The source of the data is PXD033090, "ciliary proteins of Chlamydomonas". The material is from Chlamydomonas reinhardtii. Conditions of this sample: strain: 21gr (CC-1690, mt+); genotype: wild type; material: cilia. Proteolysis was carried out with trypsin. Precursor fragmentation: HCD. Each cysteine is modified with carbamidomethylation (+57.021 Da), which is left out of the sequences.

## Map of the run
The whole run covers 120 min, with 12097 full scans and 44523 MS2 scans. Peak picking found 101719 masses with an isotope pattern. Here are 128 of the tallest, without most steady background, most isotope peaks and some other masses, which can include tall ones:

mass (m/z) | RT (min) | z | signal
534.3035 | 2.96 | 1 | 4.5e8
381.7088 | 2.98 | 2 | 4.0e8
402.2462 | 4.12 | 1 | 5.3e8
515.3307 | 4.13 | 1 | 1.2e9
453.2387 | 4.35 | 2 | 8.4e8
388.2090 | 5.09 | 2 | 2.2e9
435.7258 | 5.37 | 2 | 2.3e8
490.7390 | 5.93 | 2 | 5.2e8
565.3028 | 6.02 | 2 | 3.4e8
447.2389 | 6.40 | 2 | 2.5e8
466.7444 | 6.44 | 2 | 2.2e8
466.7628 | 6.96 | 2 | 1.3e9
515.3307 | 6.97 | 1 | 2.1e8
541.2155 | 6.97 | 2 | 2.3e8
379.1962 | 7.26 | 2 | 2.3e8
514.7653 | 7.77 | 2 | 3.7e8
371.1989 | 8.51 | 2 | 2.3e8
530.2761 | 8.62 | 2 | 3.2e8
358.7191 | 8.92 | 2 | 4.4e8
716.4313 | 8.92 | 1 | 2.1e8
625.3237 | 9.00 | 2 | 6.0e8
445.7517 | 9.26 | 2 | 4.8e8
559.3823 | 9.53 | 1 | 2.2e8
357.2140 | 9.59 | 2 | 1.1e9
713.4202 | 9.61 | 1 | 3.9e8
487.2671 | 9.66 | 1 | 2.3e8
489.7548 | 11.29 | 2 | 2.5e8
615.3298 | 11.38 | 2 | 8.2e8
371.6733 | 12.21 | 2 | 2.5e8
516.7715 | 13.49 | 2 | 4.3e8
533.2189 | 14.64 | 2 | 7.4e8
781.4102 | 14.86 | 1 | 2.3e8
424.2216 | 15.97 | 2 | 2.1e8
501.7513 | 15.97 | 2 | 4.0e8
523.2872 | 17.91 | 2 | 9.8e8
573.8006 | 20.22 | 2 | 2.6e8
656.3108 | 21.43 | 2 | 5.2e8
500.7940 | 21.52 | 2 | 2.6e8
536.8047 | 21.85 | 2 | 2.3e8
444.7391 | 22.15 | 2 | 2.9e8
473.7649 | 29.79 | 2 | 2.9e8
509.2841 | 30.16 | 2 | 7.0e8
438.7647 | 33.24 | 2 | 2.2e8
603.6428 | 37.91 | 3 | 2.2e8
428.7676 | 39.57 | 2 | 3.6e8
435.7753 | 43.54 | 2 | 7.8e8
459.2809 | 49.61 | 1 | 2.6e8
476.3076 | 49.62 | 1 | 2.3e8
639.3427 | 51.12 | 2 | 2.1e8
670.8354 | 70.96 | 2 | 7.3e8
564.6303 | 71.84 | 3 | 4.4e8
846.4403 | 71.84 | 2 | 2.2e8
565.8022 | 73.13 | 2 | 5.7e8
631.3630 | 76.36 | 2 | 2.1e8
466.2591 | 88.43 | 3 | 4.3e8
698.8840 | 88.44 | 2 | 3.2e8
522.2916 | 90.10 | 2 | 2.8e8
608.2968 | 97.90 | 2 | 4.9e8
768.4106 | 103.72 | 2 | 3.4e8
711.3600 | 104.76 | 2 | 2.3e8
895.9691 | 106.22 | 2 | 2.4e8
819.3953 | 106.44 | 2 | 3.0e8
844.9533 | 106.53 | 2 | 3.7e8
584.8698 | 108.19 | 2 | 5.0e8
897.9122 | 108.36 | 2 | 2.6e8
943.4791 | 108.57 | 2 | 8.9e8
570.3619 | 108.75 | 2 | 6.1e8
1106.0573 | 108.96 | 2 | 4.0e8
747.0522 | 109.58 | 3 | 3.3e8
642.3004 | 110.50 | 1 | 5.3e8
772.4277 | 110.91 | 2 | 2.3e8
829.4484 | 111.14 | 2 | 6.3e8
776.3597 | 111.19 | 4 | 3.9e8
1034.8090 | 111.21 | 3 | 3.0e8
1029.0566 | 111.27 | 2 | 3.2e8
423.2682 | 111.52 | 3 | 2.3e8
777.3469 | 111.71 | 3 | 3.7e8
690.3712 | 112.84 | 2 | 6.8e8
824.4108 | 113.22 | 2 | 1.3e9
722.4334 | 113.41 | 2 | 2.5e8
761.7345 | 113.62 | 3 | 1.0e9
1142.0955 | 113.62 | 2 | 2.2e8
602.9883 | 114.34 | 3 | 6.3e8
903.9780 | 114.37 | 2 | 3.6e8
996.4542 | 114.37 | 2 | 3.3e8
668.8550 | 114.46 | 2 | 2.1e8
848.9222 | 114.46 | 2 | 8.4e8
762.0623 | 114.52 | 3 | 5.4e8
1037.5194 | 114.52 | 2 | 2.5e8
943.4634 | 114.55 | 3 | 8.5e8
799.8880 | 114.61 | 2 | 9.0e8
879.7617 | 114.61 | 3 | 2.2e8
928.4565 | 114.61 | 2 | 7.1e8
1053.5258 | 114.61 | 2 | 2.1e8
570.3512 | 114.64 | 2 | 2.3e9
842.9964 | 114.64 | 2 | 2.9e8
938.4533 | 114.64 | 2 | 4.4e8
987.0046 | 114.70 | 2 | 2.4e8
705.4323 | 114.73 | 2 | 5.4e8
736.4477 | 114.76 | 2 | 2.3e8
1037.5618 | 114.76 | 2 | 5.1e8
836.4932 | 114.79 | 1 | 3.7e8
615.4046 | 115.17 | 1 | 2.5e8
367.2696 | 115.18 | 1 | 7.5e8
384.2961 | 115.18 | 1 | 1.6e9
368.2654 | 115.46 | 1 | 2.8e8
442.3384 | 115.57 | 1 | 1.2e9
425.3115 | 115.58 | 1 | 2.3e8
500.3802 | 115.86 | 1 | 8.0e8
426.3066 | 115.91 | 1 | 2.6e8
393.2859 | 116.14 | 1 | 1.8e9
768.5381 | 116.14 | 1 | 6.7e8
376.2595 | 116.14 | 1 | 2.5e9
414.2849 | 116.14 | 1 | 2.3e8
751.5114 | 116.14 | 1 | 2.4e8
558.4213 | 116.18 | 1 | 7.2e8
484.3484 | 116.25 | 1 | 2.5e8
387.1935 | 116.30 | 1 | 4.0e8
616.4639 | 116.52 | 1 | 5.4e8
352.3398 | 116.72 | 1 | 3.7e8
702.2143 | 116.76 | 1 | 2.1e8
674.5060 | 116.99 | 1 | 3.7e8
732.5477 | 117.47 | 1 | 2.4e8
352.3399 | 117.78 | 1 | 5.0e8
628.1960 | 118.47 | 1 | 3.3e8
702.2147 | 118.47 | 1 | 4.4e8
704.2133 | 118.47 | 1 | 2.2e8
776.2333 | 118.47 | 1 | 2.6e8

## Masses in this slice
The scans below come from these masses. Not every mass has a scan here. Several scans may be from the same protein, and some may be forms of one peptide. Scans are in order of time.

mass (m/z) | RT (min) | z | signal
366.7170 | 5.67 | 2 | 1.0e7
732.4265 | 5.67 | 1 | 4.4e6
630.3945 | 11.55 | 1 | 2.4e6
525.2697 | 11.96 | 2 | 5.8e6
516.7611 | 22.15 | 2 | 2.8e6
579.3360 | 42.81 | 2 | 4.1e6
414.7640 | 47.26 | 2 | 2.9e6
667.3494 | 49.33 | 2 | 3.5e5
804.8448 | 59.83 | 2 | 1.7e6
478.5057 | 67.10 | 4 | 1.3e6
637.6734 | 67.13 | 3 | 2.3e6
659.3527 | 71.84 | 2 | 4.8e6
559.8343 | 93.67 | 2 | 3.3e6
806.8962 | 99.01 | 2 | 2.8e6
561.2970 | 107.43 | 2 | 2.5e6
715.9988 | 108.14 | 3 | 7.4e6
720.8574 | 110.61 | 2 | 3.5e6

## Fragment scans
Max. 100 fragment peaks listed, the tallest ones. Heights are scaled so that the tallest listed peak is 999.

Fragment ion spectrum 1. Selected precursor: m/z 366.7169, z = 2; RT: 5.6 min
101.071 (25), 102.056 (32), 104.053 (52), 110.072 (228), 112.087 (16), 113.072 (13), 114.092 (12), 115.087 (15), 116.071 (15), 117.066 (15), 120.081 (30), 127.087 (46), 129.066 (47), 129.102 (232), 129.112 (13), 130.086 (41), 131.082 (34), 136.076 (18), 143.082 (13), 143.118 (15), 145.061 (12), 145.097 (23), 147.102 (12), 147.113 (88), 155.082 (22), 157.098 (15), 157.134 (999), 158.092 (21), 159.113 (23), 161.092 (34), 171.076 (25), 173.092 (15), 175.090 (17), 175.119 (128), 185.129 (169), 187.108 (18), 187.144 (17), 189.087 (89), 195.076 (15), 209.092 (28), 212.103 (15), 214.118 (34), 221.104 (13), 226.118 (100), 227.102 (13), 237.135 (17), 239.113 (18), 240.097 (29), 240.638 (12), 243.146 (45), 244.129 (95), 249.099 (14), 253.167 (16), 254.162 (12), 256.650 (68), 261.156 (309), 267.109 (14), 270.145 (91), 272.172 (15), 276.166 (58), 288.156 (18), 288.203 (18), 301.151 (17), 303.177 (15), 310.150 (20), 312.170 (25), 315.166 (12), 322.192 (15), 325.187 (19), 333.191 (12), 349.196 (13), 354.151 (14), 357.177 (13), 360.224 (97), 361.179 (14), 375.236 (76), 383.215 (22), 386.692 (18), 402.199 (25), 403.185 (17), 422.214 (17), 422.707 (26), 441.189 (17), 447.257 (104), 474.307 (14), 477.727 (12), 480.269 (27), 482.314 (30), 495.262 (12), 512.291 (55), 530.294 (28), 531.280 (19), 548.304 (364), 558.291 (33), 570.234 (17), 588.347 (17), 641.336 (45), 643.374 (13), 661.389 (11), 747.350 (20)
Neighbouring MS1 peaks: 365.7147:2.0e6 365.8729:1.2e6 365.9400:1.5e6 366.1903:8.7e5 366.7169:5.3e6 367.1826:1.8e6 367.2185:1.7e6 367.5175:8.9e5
What each peak is: 147.113 y1 +K | 261.156 y2 +N | 360.224 y3 +V | 447.257 y4 +S | 548.304 y5 +T | 661.389 y6 +I | 185.129 b2 +AI | 129.102 y1-H2O | 130.086 y1-NH3 | 243.146 y2-H2O | 244.129 y2-NH3 | 530.294 y5-H2O | 531.280 y5-NH3 | 643.374 y6-H2O | 322.192 y6-H2O 2+ | 157.134 a2 | 159.113 internal SV-CO | 161.092 internal TS-CO | 171.076 internal TS-H2O | 187.108 internal SV | 189.087 internal TS | 214.118 internal VN | 270.145 internal TSV-H2O | 288.156 internal TSV | 301.151 internal SVN | 402.199 internal TSVN
Call: AITSVNK
Certainty: secure, 99%
Also possible: nothing close

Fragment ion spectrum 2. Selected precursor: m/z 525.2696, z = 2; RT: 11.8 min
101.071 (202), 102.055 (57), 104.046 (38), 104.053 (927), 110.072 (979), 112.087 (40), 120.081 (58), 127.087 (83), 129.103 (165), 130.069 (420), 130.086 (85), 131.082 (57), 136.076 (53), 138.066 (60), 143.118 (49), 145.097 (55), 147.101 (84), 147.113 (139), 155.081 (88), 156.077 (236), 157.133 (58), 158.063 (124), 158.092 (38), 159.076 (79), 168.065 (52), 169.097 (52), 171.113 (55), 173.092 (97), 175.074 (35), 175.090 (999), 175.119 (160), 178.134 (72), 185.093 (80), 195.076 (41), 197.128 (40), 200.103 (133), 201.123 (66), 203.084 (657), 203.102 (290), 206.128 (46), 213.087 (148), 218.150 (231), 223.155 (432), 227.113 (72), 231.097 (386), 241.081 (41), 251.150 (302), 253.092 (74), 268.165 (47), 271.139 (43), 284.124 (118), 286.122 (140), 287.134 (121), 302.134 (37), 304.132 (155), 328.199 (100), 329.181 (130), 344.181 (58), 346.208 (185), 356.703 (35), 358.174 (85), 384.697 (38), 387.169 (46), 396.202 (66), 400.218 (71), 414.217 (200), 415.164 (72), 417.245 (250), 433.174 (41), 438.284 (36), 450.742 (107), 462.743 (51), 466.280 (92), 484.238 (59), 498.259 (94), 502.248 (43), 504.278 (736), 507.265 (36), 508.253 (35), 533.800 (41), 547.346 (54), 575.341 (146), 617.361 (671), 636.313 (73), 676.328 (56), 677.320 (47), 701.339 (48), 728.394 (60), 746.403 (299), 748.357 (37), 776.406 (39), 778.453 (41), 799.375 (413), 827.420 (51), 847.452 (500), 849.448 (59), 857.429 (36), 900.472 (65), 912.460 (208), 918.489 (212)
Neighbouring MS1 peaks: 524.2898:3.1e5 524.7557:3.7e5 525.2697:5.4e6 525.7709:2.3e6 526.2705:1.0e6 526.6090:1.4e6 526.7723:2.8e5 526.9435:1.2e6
What each peak is: 147.113 y1 +K | 218.150 y2 +A | 346.208 y3 +Q | 417.245 y4 +A | 504.278 y5 +S | 617.361 y6 +I | 746.403 y7 +E | 847.452 y8 +T | 918.489 y9 +A | 203.084 b2 +MA | 304.132 b3 +T | 433.174 b4 +E | 129.103 y1-H2O | 130.086 y1-NH3 | 201.123 y2-NH3 | 328.199 y3-H2O | 329.181 y3-NH3 | 400.218 y4-NH3 | 728.394 y7-H2O | 900.472 y9-H2O | 450.742 y9-H2O 2+ | 286.122 b3-H2O | 415.164 b4-H2O | 175.090 a2 | 131.082 internal SA-CO | 145.097 internal AT-CO | 155.081 internal AT-H2O | 159.076 internal SA | 173.092 internal AT | 200.103 internal AQ | 203.102 internal TE-CO | 213.087 internal TE-H2O | 231.097 internal TE | 271.139 internal AQA | 284.124 internal ATE-H2O | 287.134 internal SAQ | 302.134 internal ATE | 344.181 internal TEI | 358.174 internal SAQA | 101.071 Q immonium | 102.055 E immonium | 104.053 M immonium
Call: MATEISAQAK
Certainty: secure, 99%
Also possible: nothing close

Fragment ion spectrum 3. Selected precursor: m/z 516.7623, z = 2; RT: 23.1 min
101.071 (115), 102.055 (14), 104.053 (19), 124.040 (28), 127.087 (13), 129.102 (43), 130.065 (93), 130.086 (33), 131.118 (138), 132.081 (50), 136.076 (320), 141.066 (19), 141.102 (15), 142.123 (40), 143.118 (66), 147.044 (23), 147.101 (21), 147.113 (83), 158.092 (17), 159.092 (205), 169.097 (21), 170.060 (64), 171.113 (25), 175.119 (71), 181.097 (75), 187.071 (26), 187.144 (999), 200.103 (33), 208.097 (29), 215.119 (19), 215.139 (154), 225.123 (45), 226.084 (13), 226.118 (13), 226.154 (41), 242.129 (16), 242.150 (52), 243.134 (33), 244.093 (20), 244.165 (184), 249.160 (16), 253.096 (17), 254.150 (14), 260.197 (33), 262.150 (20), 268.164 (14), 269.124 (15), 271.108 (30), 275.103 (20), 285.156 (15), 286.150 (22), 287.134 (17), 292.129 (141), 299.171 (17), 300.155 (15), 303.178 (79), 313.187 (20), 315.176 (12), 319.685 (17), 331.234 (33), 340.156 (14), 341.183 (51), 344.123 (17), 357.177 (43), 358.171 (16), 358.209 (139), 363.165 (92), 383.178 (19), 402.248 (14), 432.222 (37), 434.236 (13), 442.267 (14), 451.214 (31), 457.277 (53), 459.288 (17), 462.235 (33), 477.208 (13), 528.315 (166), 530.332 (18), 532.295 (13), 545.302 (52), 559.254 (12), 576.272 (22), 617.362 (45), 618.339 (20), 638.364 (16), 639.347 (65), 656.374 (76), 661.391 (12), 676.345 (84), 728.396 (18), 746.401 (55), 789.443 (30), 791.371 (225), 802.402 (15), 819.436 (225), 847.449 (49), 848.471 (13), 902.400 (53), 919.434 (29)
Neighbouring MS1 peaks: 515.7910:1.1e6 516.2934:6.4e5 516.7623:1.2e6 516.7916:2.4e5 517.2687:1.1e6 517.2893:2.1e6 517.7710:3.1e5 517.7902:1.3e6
What each peak is: 175.119 y1 +R | 303.178 y2 +Q | 432.222 y3 +E | 545.302 y4 +I | 676.345 y5 +M | 791.371 y6 +D | 919.434 y7 +Q | 242.150 b2 +LQ | 357.177 b3 +D | 158.092 y1-NH3 | 286.150 y2-NH3 | 902.400 y7-NH3 | 451.214 y7-H2O 2+ | 225.123 b2-NH3 | 101.071 Q immonium | 102.055 E immonium | 104.053 M immonium
Call: LQDMIEQR
Certainty: secure, 99%
Also possible: nothing close
Looks chimeric with: TIYQAVNPK [z=2] - 147.113 y1 | 215.139 b2 | 244.165 y2 | 358.209 y3 | 457.277 y4 | 528.315 y5 | 656.374 y6 | 819.436 y7

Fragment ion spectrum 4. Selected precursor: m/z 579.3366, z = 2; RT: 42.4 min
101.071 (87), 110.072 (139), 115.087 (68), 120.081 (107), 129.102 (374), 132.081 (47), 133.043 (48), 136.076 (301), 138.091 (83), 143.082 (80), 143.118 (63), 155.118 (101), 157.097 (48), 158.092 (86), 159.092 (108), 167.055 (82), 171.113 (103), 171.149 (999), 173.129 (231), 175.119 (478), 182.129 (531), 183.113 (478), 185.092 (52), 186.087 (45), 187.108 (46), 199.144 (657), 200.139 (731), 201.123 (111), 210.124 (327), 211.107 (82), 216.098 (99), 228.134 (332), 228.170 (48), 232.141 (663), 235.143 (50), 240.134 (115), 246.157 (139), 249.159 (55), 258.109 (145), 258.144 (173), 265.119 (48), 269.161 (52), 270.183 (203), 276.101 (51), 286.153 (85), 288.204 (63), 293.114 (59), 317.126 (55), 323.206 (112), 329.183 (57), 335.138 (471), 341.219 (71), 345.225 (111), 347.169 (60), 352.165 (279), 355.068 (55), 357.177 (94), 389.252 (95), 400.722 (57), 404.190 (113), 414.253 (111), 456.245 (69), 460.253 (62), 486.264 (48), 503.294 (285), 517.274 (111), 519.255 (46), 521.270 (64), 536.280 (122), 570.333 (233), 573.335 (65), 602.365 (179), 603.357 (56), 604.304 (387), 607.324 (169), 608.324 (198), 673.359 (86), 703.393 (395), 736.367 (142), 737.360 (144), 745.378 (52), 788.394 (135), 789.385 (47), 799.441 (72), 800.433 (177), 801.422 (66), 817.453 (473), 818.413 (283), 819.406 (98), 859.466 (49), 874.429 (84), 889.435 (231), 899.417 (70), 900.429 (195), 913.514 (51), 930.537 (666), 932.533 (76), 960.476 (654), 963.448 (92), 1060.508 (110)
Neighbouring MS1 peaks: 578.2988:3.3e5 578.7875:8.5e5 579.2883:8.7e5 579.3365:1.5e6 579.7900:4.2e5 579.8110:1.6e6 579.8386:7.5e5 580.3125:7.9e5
What each peak is: 175.119 y1 +R | 288.204 y2 +I | 389.252 y3 +T | 503.294 y4 +N | 602.365 y5 +V | 817.453 y7 +NT | 930.537 y8 +L | 228.134 b2 +QV | 341.219 b3 +L | 158.092 y1-NH3 | 486.264 y4-NH3 | 799.441 y7-H2O | 800.433 y7-NH3 | 400.722 y7-NH3 2+ | 913.514 y8-NH3 | 210.124 b2-H2O | 211.107 b2-NH3 | 323.206 b3-H2O | 101.071 a1 | 200.139 a2 | 570.333 precursor-H2O 2+ | 329.183 internal LNT
Call: QVLNTVNTIR
Certainty: secure, 99%
Also possible: nothing close

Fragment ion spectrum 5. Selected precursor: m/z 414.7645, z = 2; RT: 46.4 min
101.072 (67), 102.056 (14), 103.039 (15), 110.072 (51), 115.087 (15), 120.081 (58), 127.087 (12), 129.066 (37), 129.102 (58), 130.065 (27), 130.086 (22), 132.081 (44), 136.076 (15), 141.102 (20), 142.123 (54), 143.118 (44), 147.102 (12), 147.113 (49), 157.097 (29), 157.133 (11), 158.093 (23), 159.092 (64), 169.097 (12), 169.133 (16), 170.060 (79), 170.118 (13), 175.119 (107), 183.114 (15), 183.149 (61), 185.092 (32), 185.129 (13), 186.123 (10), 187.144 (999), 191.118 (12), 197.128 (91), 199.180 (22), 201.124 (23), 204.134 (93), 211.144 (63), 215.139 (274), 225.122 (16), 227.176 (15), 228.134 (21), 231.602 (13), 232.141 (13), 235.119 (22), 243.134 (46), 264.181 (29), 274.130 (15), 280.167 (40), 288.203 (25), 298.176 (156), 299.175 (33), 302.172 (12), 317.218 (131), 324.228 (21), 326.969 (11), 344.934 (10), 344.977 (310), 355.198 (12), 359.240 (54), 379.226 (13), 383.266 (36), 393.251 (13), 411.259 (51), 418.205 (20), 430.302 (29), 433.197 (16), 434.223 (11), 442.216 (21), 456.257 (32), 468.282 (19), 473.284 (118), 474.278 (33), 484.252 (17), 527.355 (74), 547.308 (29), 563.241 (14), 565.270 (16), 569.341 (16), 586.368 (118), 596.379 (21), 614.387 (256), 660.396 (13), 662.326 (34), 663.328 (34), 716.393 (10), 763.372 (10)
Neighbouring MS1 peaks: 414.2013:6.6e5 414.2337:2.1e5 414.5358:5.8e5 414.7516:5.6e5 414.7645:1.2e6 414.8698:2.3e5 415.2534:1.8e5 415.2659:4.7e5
What each peak is: 147.113 y1 +K | 204.134 y2 +G | 317.218 y3 +L | 430.302 y4 +L | 527.355 y5 +P | 264.181 y5 2+ | 614.387 y6 +S | 215.139 b2 +TI | 302.172 b3 +S | 129.102 y1-H2O | 130.086 y1-NH3 | 186.123 y2-H2O | 596.379 y6-H2O | 197.128 b2-H2O | 187.144 a2 | 157.097 internal SP-CO | 183.114 internal IS-H2O | 183.149 internal PL-CO | 185.092 internal SP | 199.180 internal LL-CO | 201.124 internal IS | 211.144 internal PL | 227.176 internal LL | 280.167 internal ISP-H2O | 298.176 internal ISP | 324.228 internal PLL | 411.259 internal ISPL
Call: TISPLLGK
Certainty: secure, 99%
Also possible: nothing close

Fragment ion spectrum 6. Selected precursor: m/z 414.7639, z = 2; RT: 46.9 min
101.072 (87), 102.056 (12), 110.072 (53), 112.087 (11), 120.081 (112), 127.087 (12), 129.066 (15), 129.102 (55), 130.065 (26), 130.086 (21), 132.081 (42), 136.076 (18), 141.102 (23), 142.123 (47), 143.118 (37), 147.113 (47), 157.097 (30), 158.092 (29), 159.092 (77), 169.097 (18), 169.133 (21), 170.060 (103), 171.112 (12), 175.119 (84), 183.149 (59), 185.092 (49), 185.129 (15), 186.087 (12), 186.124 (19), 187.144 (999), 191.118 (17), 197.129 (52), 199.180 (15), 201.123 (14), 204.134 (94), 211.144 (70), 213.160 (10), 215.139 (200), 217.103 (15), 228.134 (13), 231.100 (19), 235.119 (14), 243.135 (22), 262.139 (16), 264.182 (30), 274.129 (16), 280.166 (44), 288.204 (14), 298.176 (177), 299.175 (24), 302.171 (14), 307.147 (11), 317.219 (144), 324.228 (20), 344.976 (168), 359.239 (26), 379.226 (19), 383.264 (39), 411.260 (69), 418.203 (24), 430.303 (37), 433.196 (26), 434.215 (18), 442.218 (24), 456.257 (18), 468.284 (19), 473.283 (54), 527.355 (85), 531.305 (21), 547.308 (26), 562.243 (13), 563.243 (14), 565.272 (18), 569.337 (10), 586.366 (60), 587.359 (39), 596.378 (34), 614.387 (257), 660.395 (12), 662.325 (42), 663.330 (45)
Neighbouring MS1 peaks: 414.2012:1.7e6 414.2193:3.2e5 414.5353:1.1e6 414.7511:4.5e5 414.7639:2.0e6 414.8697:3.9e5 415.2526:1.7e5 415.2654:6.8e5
The same precursor as scan 5. Recurring here: scan 5's b3, y1, y2, y3, y4, y5, y5 2+ and y6.
What each peak is: 147.113 y1 +K | 204.134 y2 +G | 317.219 y3 +L | 430.303 y4 +L | 527.355 y5 +P | 264.182 y5 2+ | 614.387 y6 +S | 215.139 b2 +TI | 302.171 b3 +S | 129.102 y1-H2O | 130.086 y1-NH3 | 186.124 y2-H2O | 596.378 y6-H2O | 197.129 b2-H2O | 187.144 a2 | 143.118 internal LG-CO | 157.097 internal SP-CO | 171.112 internal LG | 183.149 internal PL-CO | 185.092 internal SP | 201.123 internal IS | 211.144 internal PL | 280.166 internal ISP-H2O | 298.176 internal ISP | 324.228 internal PLL | 411.260 internal ISPL
Call: TISPLLGK
Certainty: secure, 99%
Also possible: nothing close

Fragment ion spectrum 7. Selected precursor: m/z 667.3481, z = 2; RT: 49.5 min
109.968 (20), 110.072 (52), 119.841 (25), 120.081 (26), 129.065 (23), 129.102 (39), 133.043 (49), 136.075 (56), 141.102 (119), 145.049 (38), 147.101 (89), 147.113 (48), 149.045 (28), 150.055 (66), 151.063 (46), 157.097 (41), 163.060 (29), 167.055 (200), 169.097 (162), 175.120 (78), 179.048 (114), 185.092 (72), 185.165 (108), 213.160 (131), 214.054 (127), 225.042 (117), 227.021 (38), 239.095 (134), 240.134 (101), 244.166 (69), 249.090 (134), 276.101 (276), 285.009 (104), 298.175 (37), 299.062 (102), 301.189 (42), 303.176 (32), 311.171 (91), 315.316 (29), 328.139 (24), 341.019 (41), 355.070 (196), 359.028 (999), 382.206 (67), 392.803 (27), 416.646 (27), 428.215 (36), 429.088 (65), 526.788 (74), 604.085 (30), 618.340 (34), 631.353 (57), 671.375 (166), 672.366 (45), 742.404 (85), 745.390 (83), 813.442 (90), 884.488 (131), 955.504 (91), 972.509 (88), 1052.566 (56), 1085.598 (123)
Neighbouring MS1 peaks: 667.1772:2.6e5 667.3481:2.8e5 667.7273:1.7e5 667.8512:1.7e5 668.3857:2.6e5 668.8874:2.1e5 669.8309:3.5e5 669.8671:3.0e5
What each peak is: 175.120 y1 +R | 303.176 y2 +Q | 631.353 y5 +QSI | 745.390 y6 +N | 972.509 y8 +NL | 1085.598 y9 +L | 249.090 b2 +TM(+15.99) | 955.504 y8-NH3 | 185.092 b2-CH4SO | 298.175 b3-CH4SO
Call: TM(+15.99)LNLNQSIQR
Certainty: probable, 90%
Also possible: nothing close

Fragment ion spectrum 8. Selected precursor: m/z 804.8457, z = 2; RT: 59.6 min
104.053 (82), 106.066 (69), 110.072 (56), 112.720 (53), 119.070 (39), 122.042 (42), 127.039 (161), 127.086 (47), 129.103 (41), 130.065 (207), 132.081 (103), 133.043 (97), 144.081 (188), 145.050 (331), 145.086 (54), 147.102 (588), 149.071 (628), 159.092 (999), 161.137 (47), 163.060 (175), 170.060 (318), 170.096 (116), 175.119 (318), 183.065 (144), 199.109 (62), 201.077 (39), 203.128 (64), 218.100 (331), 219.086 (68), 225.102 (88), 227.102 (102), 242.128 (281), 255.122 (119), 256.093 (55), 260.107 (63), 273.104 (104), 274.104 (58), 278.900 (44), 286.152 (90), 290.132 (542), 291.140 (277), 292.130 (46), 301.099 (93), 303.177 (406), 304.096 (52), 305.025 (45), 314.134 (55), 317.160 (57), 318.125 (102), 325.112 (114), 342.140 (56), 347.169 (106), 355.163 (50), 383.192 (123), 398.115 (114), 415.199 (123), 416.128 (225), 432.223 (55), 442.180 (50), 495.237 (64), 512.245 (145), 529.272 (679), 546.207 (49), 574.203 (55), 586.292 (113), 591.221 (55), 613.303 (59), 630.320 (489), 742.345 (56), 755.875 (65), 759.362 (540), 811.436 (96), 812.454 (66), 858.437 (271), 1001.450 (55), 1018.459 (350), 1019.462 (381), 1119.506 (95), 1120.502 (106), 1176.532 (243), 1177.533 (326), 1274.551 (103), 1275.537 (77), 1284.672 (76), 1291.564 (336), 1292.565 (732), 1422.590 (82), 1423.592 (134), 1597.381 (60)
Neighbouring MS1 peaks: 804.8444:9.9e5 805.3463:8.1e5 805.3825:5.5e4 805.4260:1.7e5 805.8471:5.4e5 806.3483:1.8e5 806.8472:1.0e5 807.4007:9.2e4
What each peak is: 175.119 y1 +R | 303.177 y2 +Q | 432.223 y3 +E | 529.272 y4 +P | 630.320 y5 +T | 759.362 y6 +E | 858.437 y7 +V | 1018.459 y8 +C | 1119.506 y9 +T | 1176.532 y10 +G | 1291.564 y11 +D | 1422.590 y12 +M | 318.125 b2 +WM | 591.221 b5 +DGT | 286.152 y2-NH3 | 415.199 y3-NH3 | 512.245 y4-NH3 | 742.345 y6-NH3 | 290.132 a2 | 199.109 internal TP | 227.102 internal PE | 256.093 internal DGT-H2O | 260.107 internal CV | 274.104 internal DGT | 304.096 internal MDG | 355.163 internal PEQ | 104.053 M immonium | 133.043 C(cam) immonium | 159.092 W immonium | 1019.462 y8 iso1 | 1120.502 y9 iso1 | 1177.533 y10 iso1 | 1423.592 y12 iso1
Call: WMDGTCVETPEQR
Certainty: secure, 99%
Also possible: nothing close

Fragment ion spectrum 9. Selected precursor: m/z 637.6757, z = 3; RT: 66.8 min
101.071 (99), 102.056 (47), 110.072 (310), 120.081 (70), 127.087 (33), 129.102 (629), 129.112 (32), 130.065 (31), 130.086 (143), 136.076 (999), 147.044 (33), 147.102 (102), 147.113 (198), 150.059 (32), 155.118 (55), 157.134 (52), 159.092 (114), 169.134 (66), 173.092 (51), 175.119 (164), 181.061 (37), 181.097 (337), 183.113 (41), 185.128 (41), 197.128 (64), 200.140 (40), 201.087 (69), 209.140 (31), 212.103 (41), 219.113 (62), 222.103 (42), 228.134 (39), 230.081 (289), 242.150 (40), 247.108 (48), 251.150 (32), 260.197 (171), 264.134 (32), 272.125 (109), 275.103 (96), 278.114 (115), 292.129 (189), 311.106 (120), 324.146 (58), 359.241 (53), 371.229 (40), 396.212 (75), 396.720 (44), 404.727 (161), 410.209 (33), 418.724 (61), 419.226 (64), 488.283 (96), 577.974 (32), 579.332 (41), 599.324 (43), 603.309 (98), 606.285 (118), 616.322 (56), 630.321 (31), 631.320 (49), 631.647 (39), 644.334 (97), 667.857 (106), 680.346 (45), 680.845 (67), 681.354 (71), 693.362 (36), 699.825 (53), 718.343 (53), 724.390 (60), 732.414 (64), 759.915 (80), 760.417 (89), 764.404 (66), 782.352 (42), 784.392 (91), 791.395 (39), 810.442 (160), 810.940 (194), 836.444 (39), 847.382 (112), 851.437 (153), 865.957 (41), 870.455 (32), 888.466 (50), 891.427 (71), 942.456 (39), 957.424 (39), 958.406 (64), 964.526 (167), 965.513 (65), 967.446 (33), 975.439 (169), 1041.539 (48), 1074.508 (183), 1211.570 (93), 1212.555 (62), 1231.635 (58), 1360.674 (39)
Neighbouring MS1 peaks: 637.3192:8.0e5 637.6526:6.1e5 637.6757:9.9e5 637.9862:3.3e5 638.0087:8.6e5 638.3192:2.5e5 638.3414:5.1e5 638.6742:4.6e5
What each peak is: 147.113 y1 +K | 260.197 y2 +L | 732.414 y6 | 1041.539 y9 +PPD | 599.324 y10 2+ +R | 667.857 y11 2+ +H | 724.390 y12 2+ +L | 759.915 y13 2+ +A | 810.442 y14 2+ +T | 292.129 b2 +YQ | 870.455 b7 | 129.102 y1-H2O | 130.086 y1-NH3 | 371.229 y3-H2O | 865.957 y15-NH3 2+ | 275.103 b2-NH3 | 264.134 a2 | 101.071 Q immonium | 102.056 E immonium | 110.072 H immonium | 129.112 R immonium | 136.076 Y immonium | 760.417 y13 2+ iso1 | 810.940 y14 2+ iso1
Call: YQTALHRPPDTLEELK
Certainty: probable, 90%
Also possible: nothing close
Looks chimeric with: KAEALWHVQEDDEALR [z=3] - 175.119 y1 | 200.140 b2 | 359.241 y3 | 488.283 y4 | 603.309 y5 | 836.444 b7 | 847.382 y7 | 975.439 y8 | 1074.508 y9 | 1211.570 y10

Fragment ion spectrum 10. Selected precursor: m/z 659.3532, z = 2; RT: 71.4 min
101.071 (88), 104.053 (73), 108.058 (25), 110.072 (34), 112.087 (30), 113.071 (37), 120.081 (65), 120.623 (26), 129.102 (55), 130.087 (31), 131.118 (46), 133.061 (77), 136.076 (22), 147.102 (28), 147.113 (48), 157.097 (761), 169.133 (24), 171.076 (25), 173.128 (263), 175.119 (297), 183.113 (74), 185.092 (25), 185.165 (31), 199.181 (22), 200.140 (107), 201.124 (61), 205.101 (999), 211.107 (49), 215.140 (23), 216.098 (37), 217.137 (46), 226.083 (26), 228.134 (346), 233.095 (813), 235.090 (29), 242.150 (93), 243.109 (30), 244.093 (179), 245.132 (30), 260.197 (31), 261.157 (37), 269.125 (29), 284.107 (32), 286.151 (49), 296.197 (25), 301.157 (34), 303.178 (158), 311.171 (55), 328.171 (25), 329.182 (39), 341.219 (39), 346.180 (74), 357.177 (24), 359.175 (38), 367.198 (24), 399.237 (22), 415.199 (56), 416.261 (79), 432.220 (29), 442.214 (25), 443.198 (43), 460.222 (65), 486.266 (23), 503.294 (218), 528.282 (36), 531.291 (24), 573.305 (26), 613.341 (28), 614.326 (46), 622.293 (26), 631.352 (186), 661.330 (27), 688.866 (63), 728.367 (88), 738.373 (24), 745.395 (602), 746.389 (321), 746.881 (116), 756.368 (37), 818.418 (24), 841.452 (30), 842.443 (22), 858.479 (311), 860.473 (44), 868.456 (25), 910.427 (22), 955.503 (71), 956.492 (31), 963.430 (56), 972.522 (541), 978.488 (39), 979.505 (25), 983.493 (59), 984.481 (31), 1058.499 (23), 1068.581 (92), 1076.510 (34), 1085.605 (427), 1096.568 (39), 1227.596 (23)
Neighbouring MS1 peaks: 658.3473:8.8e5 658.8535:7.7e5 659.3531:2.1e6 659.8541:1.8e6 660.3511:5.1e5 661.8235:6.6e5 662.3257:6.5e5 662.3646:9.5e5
Compared with scan 7, this peptide measures about 15.99 Da lighter. Recurring here: that scan's y1, y2, y5, y6, y8 and y9. Moved by the same mass: scan 7's b2 to 233.095.
What each peak is: 175.119 y1 +R | 303.178 y2 +Q | 416.261 y3 +I | 503.294 y4 +S | 631.352 y5 +Q | 745.395 y6 +N | 858.479 y7 +L | 972.522 y8 +N | 1085.605 y9 +L | 233.095 b2 +TM | 346.180 b3 +L | 460.222 b4 +N | 573.305 b5 +L | 286.151 y2-NH3 | 399.237 y3-NH3 | 486.266 y4-NH3 | 613.341 y5-H2O | 614.326 y5-NH3 | 728.367 y6-NH3 | 841.452 y7-NH3 | 955.503 y8-NH3 | 1068.581 y9-NH3 | 328.171 b3-H2O | 442.214 b4-H2O | 443.198 b4-NH3 | 205.101 a2 | 173.128 internal SI-CO | 183.113 internal SI-H2O | 200.140 internal LN-CO | 201.124 internal SI | 216.098 internal QS | 217.137 internal ML-CO | 228.134 internal LN | 242.150 internal IQ | 243.109 internal NQ | 245.132 internal ML | 311.171 internal QSI-H2O | 329.182 internal QSI | 341.219 internal LNL | 359.175 internal MLN | 101.071 Q immonium | 104.053 M immonium | 112.087 R-NH3 immonium
Call: TMLNLNQSIQR
Certainty: secure, 99%
Also possible: nothing close

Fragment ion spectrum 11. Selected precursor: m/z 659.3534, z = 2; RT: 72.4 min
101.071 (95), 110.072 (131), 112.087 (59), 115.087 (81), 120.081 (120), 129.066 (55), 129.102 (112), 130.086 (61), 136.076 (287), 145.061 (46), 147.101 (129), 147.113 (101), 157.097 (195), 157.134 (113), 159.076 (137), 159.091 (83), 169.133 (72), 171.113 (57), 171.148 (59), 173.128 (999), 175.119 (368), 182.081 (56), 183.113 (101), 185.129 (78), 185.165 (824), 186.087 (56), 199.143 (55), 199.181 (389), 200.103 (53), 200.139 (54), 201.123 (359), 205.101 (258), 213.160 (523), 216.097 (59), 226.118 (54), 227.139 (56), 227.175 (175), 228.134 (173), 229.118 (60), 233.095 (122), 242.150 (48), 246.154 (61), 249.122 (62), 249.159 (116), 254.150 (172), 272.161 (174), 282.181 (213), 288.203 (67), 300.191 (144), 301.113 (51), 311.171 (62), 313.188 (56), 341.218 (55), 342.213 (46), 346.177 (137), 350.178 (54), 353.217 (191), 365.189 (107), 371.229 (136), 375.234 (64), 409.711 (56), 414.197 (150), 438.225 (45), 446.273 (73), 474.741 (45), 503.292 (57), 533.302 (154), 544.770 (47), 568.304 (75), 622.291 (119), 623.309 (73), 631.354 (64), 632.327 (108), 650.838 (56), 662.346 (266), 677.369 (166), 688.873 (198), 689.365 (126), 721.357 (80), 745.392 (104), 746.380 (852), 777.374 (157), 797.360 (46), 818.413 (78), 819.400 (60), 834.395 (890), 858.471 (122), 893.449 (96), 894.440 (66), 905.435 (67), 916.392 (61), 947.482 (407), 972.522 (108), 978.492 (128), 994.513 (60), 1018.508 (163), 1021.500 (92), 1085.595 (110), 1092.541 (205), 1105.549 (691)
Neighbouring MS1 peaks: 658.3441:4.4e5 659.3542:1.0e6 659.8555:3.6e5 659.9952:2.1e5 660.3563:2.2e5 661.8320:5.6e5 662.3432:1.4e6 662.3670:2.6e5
The same precursor as scan 10. Recurring here: scan 10's b3, y1, y4, y5, y6, y7, y8 and y9.
What each peak is: 175.119 y1 +R | 503.292 y4 +SIQ | 631.354 y5 +Q | 745.392 y6 +N | 858.471 y7 +L | 972.522 y8 +N | 1085.595 y9 +L | 233.095 b2 +TM | 346.177 b3 +L | 205.101 a2 | 650.838 precursor-NH3 2+ | 101.071 Q immonium | 112.087 R-NH3 immonium
Call: TMLNLNQSIQR
Certainty: probable, 90%
Also possible: nothing close

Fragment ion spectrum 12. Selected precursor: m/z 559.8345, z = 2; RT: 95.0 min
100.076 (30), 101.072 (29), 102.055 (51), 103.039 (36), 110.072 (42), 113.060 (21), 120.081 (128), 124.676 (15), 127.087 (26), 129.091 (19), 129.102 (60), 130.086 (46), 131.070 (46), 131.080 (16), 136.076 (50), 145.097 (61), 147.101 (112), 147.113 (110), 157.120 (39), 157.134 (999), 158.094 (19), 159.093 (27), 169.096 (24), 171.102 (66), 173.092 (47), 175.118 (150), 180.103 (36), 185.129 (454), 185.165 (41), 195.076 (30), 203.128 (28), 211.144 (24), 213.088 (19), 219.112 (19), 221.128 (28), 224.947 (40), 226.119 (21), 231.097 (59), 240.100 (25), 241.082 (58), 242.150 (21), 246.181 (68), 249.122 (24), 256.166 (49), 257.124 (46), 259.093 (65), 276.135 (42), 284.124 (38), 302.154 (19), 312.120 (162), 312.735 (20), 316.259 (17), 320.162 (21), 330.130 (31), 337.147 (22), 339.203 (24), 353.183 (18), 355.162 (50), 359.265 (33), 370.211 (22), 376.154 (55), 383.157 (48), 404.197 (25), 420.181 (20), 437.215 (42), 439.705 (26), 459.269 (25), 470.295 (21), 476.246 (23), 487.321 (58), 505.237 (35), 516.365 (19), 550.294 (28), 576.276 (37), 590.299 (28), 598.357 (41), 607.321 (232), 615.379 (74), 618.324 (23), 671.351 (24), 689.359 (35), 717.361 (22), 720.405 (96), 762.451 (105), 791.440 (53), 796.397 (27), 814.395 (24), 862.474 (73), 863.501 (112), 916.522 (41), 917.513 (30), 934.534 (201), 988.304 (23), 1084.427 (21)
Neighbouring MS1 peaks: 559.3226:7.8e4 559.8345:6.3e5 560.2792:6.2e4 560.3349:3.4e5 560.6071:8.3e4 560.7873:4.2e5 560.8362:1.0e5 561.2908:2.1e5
What each peak is: 147.113 y1 +K | 246.181 y2 +V | 359.265 y3 +L | 487.321 y4 +Q | 615.379 y5 +Q | 762.451 y6 +F | 863.501 y7 +T | 934.534 y8 +A | 185.129 b2 +AI | 256.166 b3 +A | 129.102 y1-H2O | 130.086 y1-NH3 | 470.295 y4-NH3 | 598.357 y5-NH3 | 916.522 y8-H2O | 917.513 y8-NH3 | 339.203 b4-H2O | 157.134 a2 | 145.097 internal AT-CO | 173.092 internal AT | 221.128 internal TF-CO | 242.150 internal QL | 249.122 internal TF | 257.124 internal QQ | 276.135 internal FQ | 320.162 internal ATF | 370.211 internal QQL | 505.237 internal TFQQ | 101.072 Q immonium | 120.081 F immonium
Call: AIATFQQLVK
Certainty: secure, 99%
Also possible: nothing close

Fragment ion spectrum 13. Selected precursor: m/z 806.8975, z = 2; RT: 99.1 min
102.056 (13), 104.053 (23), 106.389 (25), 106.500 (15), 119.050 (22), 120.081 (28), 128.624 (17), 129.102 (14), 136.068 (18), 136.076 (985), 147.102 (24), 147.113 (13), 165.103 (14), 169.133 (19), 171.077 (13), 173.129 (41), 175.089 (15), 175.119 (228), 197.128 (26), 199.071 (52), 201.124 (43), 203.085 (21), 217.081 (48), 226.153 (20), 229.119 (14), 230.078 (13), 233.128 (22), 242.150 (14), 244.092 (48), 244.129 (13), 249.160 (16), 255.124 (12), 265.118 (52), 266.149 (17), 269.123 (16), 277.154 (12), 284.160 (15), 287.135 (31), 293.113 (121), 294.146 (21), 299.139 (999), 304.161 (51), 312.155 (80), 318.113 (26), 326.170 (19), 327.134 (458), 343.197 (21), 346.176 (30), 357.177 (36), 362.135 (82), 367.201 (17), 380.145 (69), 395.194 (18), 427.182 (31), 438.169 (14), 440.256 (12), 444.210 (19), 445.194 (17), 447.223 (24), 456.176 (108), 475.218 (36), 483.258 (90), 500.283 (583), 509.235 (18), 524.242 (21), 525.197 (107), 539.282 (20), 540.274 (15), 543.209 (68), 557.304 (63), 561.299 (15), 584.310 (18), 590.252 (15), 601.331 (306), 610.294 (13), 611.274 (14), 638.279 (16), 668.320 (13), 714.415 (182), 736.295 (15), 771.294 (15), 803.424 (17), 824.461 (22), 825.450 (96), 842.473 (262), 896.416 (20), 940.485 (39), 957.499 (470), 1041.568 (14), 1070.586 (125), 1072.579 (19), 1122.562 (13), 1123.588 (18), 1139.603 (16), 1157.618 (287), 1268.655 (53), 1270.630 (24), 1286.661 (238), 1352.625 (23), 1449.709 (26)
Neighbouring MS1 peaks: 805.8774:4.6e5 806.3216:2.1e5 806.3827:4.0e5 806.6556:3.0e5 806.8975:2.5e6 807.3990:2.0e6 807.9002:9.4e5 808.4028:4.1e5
What each peak is: 175.119 y1 +R | 304.161 y2 +E | 500.283 y4 +PV | 601.331 y5 +T | 714.415 y6 +L | 842.473 y7 +Q | 957.499 y8 +D | 1070.586 y9 +I | 1157.618 y10 +S | 1286.661 y11 +E | 327.134 b2 +YY | 456.176 b3 +E | 543.209 b4 +S | 287.135 y2-NH3 | 483.258 y4-NH3 | 824.461 y7-H2O | 825.450 y7-NH3 | 1139.603 y10-H2O | 1268.655 y11-H2O | 438.169 b3-H2O | 525.197 b4-H2O | 638.279 b5-H2O | 299.139 a2 | 169.133 internal PV-CO | 173.129 internal SI-CO | 197.128 internal PV | 199.071 internal ES-H2O | 201.124 internal SI | 217.081 internal ES | 229.119 internal ID | 242.150 internal QL | 244.092 internal DQ | 265.118 internal YE-CO | 293.113 internal YE | 326.170 internal PVE | 343.197 internal QLT | 357.177 internal IDQ | 362.135 internal YES-H2O | 380.145 internal YES | 444.210 internal SIDQ | 445.194 internal ESID | 102.056 E immonium | 136.076 Y immonium
Call: YYESIDQLTPVER
Certainty: secure, 99%
Also possible: nothing close

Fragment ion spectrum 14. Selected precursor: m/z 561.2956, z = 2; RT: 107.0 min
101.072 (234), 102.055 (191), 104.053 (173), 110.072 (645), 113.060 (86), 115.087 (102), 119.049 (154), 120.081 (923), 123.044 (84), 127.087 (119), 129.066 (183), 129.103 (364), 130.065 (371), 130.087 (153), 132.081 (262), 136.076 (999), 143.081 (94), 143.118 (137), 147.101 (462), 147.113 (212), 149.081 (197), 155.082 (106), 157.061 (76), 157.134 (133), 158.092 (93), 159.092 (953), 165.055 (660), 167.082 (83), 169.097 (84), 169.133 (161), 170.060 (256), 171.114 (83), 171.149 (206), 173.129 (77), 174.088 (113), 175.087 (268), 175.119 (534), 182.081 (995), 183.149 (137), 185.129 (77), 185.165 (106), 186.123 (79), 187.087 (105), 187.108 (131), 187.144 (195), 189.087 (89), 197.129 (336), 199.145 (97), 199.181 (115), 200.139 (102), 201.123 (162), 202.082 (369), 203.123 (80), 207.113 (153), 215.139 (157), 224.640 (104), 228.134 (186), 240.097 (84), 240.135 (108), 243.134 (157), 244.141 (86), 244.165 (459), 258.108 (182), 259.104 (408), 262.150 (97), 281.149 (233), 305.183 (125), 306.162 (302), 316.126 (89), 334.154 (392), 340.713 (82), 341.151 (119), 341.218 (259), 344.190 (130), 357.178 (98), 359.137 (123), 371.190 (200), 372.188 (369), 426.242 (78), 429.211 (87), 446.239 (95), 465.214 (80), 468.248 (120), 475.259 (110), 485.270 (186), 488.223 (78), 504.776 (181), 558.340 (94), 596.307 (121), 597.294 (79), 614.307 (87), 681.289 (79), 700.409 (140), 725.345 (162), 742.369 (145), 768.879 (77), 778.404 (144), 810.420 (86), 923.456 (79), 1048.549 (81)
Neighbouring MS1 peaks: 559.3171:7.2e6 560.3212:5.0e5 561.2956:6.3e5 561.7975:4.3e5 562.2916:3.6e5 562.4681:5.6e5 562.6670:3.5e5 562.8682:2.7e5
What each peak is: 182.081 y1 +Y | 281.149 y2 +V | 202.082 b2 +NS | 259.104 b3 +G | 372.188 b4 +I | 485.270 b5 +I | 614.307 b6 +E | 742.369 b7 +Q | 468.248 b5-NH3 | 596.307 b6-H2O | 597.294 b6-NH3 | 725.345 b7-NH3 | 174.088 a2 | 344.190 a4 | 357.178 internal EQV | 371.190 internal IEQ | 101.072 Q immonium | 102.055 E immonium | 136.076 Y immonium
Call: NSGIIEQVVY
Certainty: secure, 99%
Also possible: nothing close

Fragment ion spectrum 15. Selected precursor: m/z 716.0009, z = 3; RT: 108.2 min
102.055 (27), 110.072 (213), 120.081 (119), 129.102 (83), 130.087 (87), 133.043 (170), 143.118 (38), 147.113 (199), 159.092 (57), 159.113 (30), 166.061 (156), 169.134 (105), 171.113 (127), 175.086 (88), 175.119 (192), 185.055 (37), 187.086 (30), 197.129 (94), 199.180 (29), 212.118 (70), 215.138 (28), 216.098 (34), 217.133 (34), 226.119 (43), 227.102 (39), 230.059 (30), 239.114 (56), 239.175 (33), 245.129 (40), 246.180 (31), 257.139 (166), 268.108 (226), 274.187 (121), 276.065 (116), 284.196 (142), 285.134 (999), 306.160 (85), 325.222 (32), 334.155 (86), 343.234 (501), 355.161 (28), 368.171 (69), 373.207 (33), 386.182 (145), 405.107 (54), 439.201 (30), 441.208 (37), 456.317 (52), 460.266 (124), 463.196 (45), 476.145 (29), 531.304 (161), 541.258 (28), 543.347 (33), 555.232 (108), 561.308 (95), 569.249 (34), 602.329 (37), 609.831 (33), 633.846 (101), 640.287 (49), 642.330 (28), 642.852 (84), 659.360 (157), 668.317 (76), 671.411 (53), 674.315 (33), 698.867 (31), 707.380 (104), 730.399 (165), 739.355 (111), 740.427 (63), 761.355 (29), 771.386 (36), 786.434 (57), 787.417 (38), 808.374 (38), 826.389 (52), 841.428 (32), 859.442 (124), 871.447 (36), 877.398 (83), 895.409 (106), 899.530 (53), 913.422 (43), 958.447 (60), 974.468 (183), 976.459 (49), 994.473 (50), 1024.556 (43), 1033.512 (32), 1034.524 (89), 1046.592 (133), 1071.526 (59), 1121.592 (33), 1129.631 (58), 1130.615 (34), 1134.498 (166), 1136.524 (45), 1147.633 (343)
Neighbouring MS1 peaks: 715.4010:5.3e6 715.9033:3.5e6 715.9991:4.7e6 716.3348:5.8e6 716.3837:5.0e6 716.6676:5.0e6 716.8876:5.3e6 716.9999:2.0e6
What each peak is: 175.119 y1 +R | 274.187 y2 +V | 460.266 y3 +W | 531.304 y4 +A | 659.360 y5 +Q | 730.399 y6 +A | 859.442 y7 +E | 974.468 y8 +D | 1134.498 y9 +C | 555.232 b5 | 668.317 b6 +L | 739.355 b7 +A | 826.389 b8 +S | 913.422 b9 +S | 642.330 y5-NH3 | 841.428 y7-H2O | 808.374 b8-H2O | 895.409 b9-H2O | 994.473 b10-H2O | 159.113 a2 | 405.107 internal CDE | 476.145 internal CDEA | 102.055 E immonium | 110.072 H immonium | 133.043 C(cam) immonium | 159.092 W immonium
Call: VSCHALASSVCDEAQAWVR
Certainty: secure, 99%
Also possible: nothing close
Looks chimeric with: FHTFLDQSLPVK [z=2] - 147.113 y1 | 246.180 y2 | 285.134 b2 | 343.234 y3 | 386.182 b3 | 456.317 y4 | 543.347 y5 | 671.411 y6 | 786.434 y7 | 1046.592 y9 | 1147.633 y10

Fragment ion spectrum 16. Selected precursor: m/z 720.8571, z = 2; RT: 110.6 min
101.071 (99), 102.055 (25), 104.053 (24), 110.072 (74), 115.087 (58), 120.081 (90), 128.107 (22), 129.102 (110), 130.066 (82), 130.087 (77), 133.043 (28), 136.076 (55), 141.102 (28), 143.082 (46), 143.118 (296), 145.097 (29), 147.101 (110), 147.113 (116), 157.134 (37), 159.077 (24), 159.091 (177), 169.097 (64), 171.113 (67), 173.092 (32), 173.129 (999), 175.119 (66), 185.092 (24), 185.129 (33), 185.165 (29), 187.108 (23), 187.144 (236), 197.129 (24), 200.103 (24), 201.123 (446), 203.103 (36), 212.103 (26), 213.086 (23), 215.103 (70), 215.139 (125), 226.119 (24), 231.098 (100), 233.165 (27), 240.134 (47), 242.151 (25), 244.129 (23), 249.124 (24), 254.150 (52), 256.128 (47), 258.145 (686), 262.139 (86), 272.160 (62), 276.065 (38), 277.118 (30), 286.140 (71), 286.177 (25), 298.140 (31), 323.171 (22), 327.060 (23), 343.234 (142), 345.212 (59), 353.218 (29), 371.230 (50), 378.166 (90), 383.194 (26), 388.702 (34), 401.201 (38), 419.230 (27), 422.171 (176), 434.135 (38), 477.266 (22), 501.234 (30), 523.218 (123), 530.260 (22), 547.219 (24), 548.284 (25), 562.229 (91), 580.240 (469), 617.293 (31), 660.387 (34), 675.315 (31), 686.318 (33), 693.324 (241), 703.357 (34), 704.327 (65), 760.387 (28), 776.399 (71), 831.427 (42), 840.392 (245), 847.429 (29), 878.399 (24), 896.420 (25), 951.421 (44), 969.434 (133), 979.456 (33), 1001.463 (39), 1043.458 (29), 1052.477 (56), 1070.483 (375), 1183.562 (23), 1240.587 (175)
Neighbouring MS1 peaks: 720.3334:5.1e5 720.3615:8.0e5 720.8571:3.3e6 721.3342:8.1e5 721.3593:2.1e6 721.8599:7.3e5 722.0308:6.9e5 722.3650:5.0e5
What each peak is: 147.113 y1 +K | 262.139 y2 +D | 422.171 y3 +C | 523.218 y4 +T | 580.240 y5 +G | 693.324 y6 +I | 840.392 y7 +F | 969.434 y8 +E | 1070.483 y9 +T | 1183.562 y10 +I | 1240.587 y11 +G | 201.123 b2 +SL | 258.145 b3 +G | 371.230 b4 +I | 129.102 y1-H2O | 130.087 y1-NH3 | 244.129 y2-H2O | 562.229 y5-H2O | 675.315 y6-H2O | 951.421 y8-H2O | 1052.477 y9-H2O | 240.134 b3-H2O | 353.218 b4-H2O | 173.129 a2 | 343.234 a4 | 143.118 internal LG-CO | 159.077 internal GT | 171.113 internal LG | 187.144 internal IT-CO | 197.129 internal IT-H2O | 203.103 internal TE-CO | 213.086 internal TE-H2O | 215.139 internal IT | 231.098 internal TE | 249.124 internal EF-CO | 254.150 internal GIT-H2O | 272.160 internal GIT | 276.065 internal CD | 277.118 internal EF | 378.166 internal TEF | 401.201 internal GITE | 419.230 internal FIGT | 434.135 internal GTCD | 102.055 E immonium | 120.081 F immonium | 133.043 C(cam) immonium
Call: SLGITEFIGTCDK
Certainty: secure, 99%
Also possible: nothing close

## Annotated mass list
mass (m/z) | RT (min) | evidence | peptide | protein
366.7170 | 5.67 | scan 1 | AITSVNK | DHC1
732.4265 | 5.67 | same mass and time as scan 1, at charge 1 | AITSVNK | DHC1
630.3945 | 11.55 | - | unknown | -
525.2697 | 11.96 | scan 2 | MATEISAQAK | DHC1
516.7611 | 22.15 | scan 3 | LQDMIEQR | DHC1
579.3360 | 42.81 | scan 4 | QVLNTVNTIR | DHC1
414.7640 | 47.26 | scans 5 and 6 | TISPLLGK | DHC1
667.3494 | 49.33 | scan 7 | TM(+15.99)LNLNQSIQR | DHC1
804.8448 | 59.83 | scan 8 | WMDGTCVETPEQR | DHC1
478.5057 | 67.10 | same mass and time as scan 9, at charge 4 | YQTALHRPPDTLEELK | DHC1
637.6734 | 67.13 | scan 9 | YQTALHRPPDTLEELK | DHC1
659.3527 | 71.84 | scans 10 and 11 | TMLNLNQSIQR | DHC1
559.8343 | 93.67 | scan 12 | AIATFQQLVK | DHC1
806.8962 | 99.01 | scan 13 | YYESIDQLTPVER | DHC1
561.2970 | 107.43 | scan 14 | NSGIIEQVVY | DHC1
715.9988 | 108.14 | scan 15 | VSCHALASSVCDEAQAWVR | DHC1
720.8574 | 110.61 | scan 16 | SLGITEFIGTCDK | DHC1

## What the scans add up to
- Scans 1, 2, 3, 4, 5, 6, 7, 8, 9, 10, 11, 12, 13, 14, 15 and 16: 13 peptides of Dynein-1-alpha heavy chain, flagellar inner arm I1 complex (DHC1, Q9SMH3). These scans cover residues 830-842, 867-889, 894-903, 947-954, 996-1003, 1057-1069, 1095-1112, 1155-1164, 1173-1191 and 1215-1240 of its 4625 residues.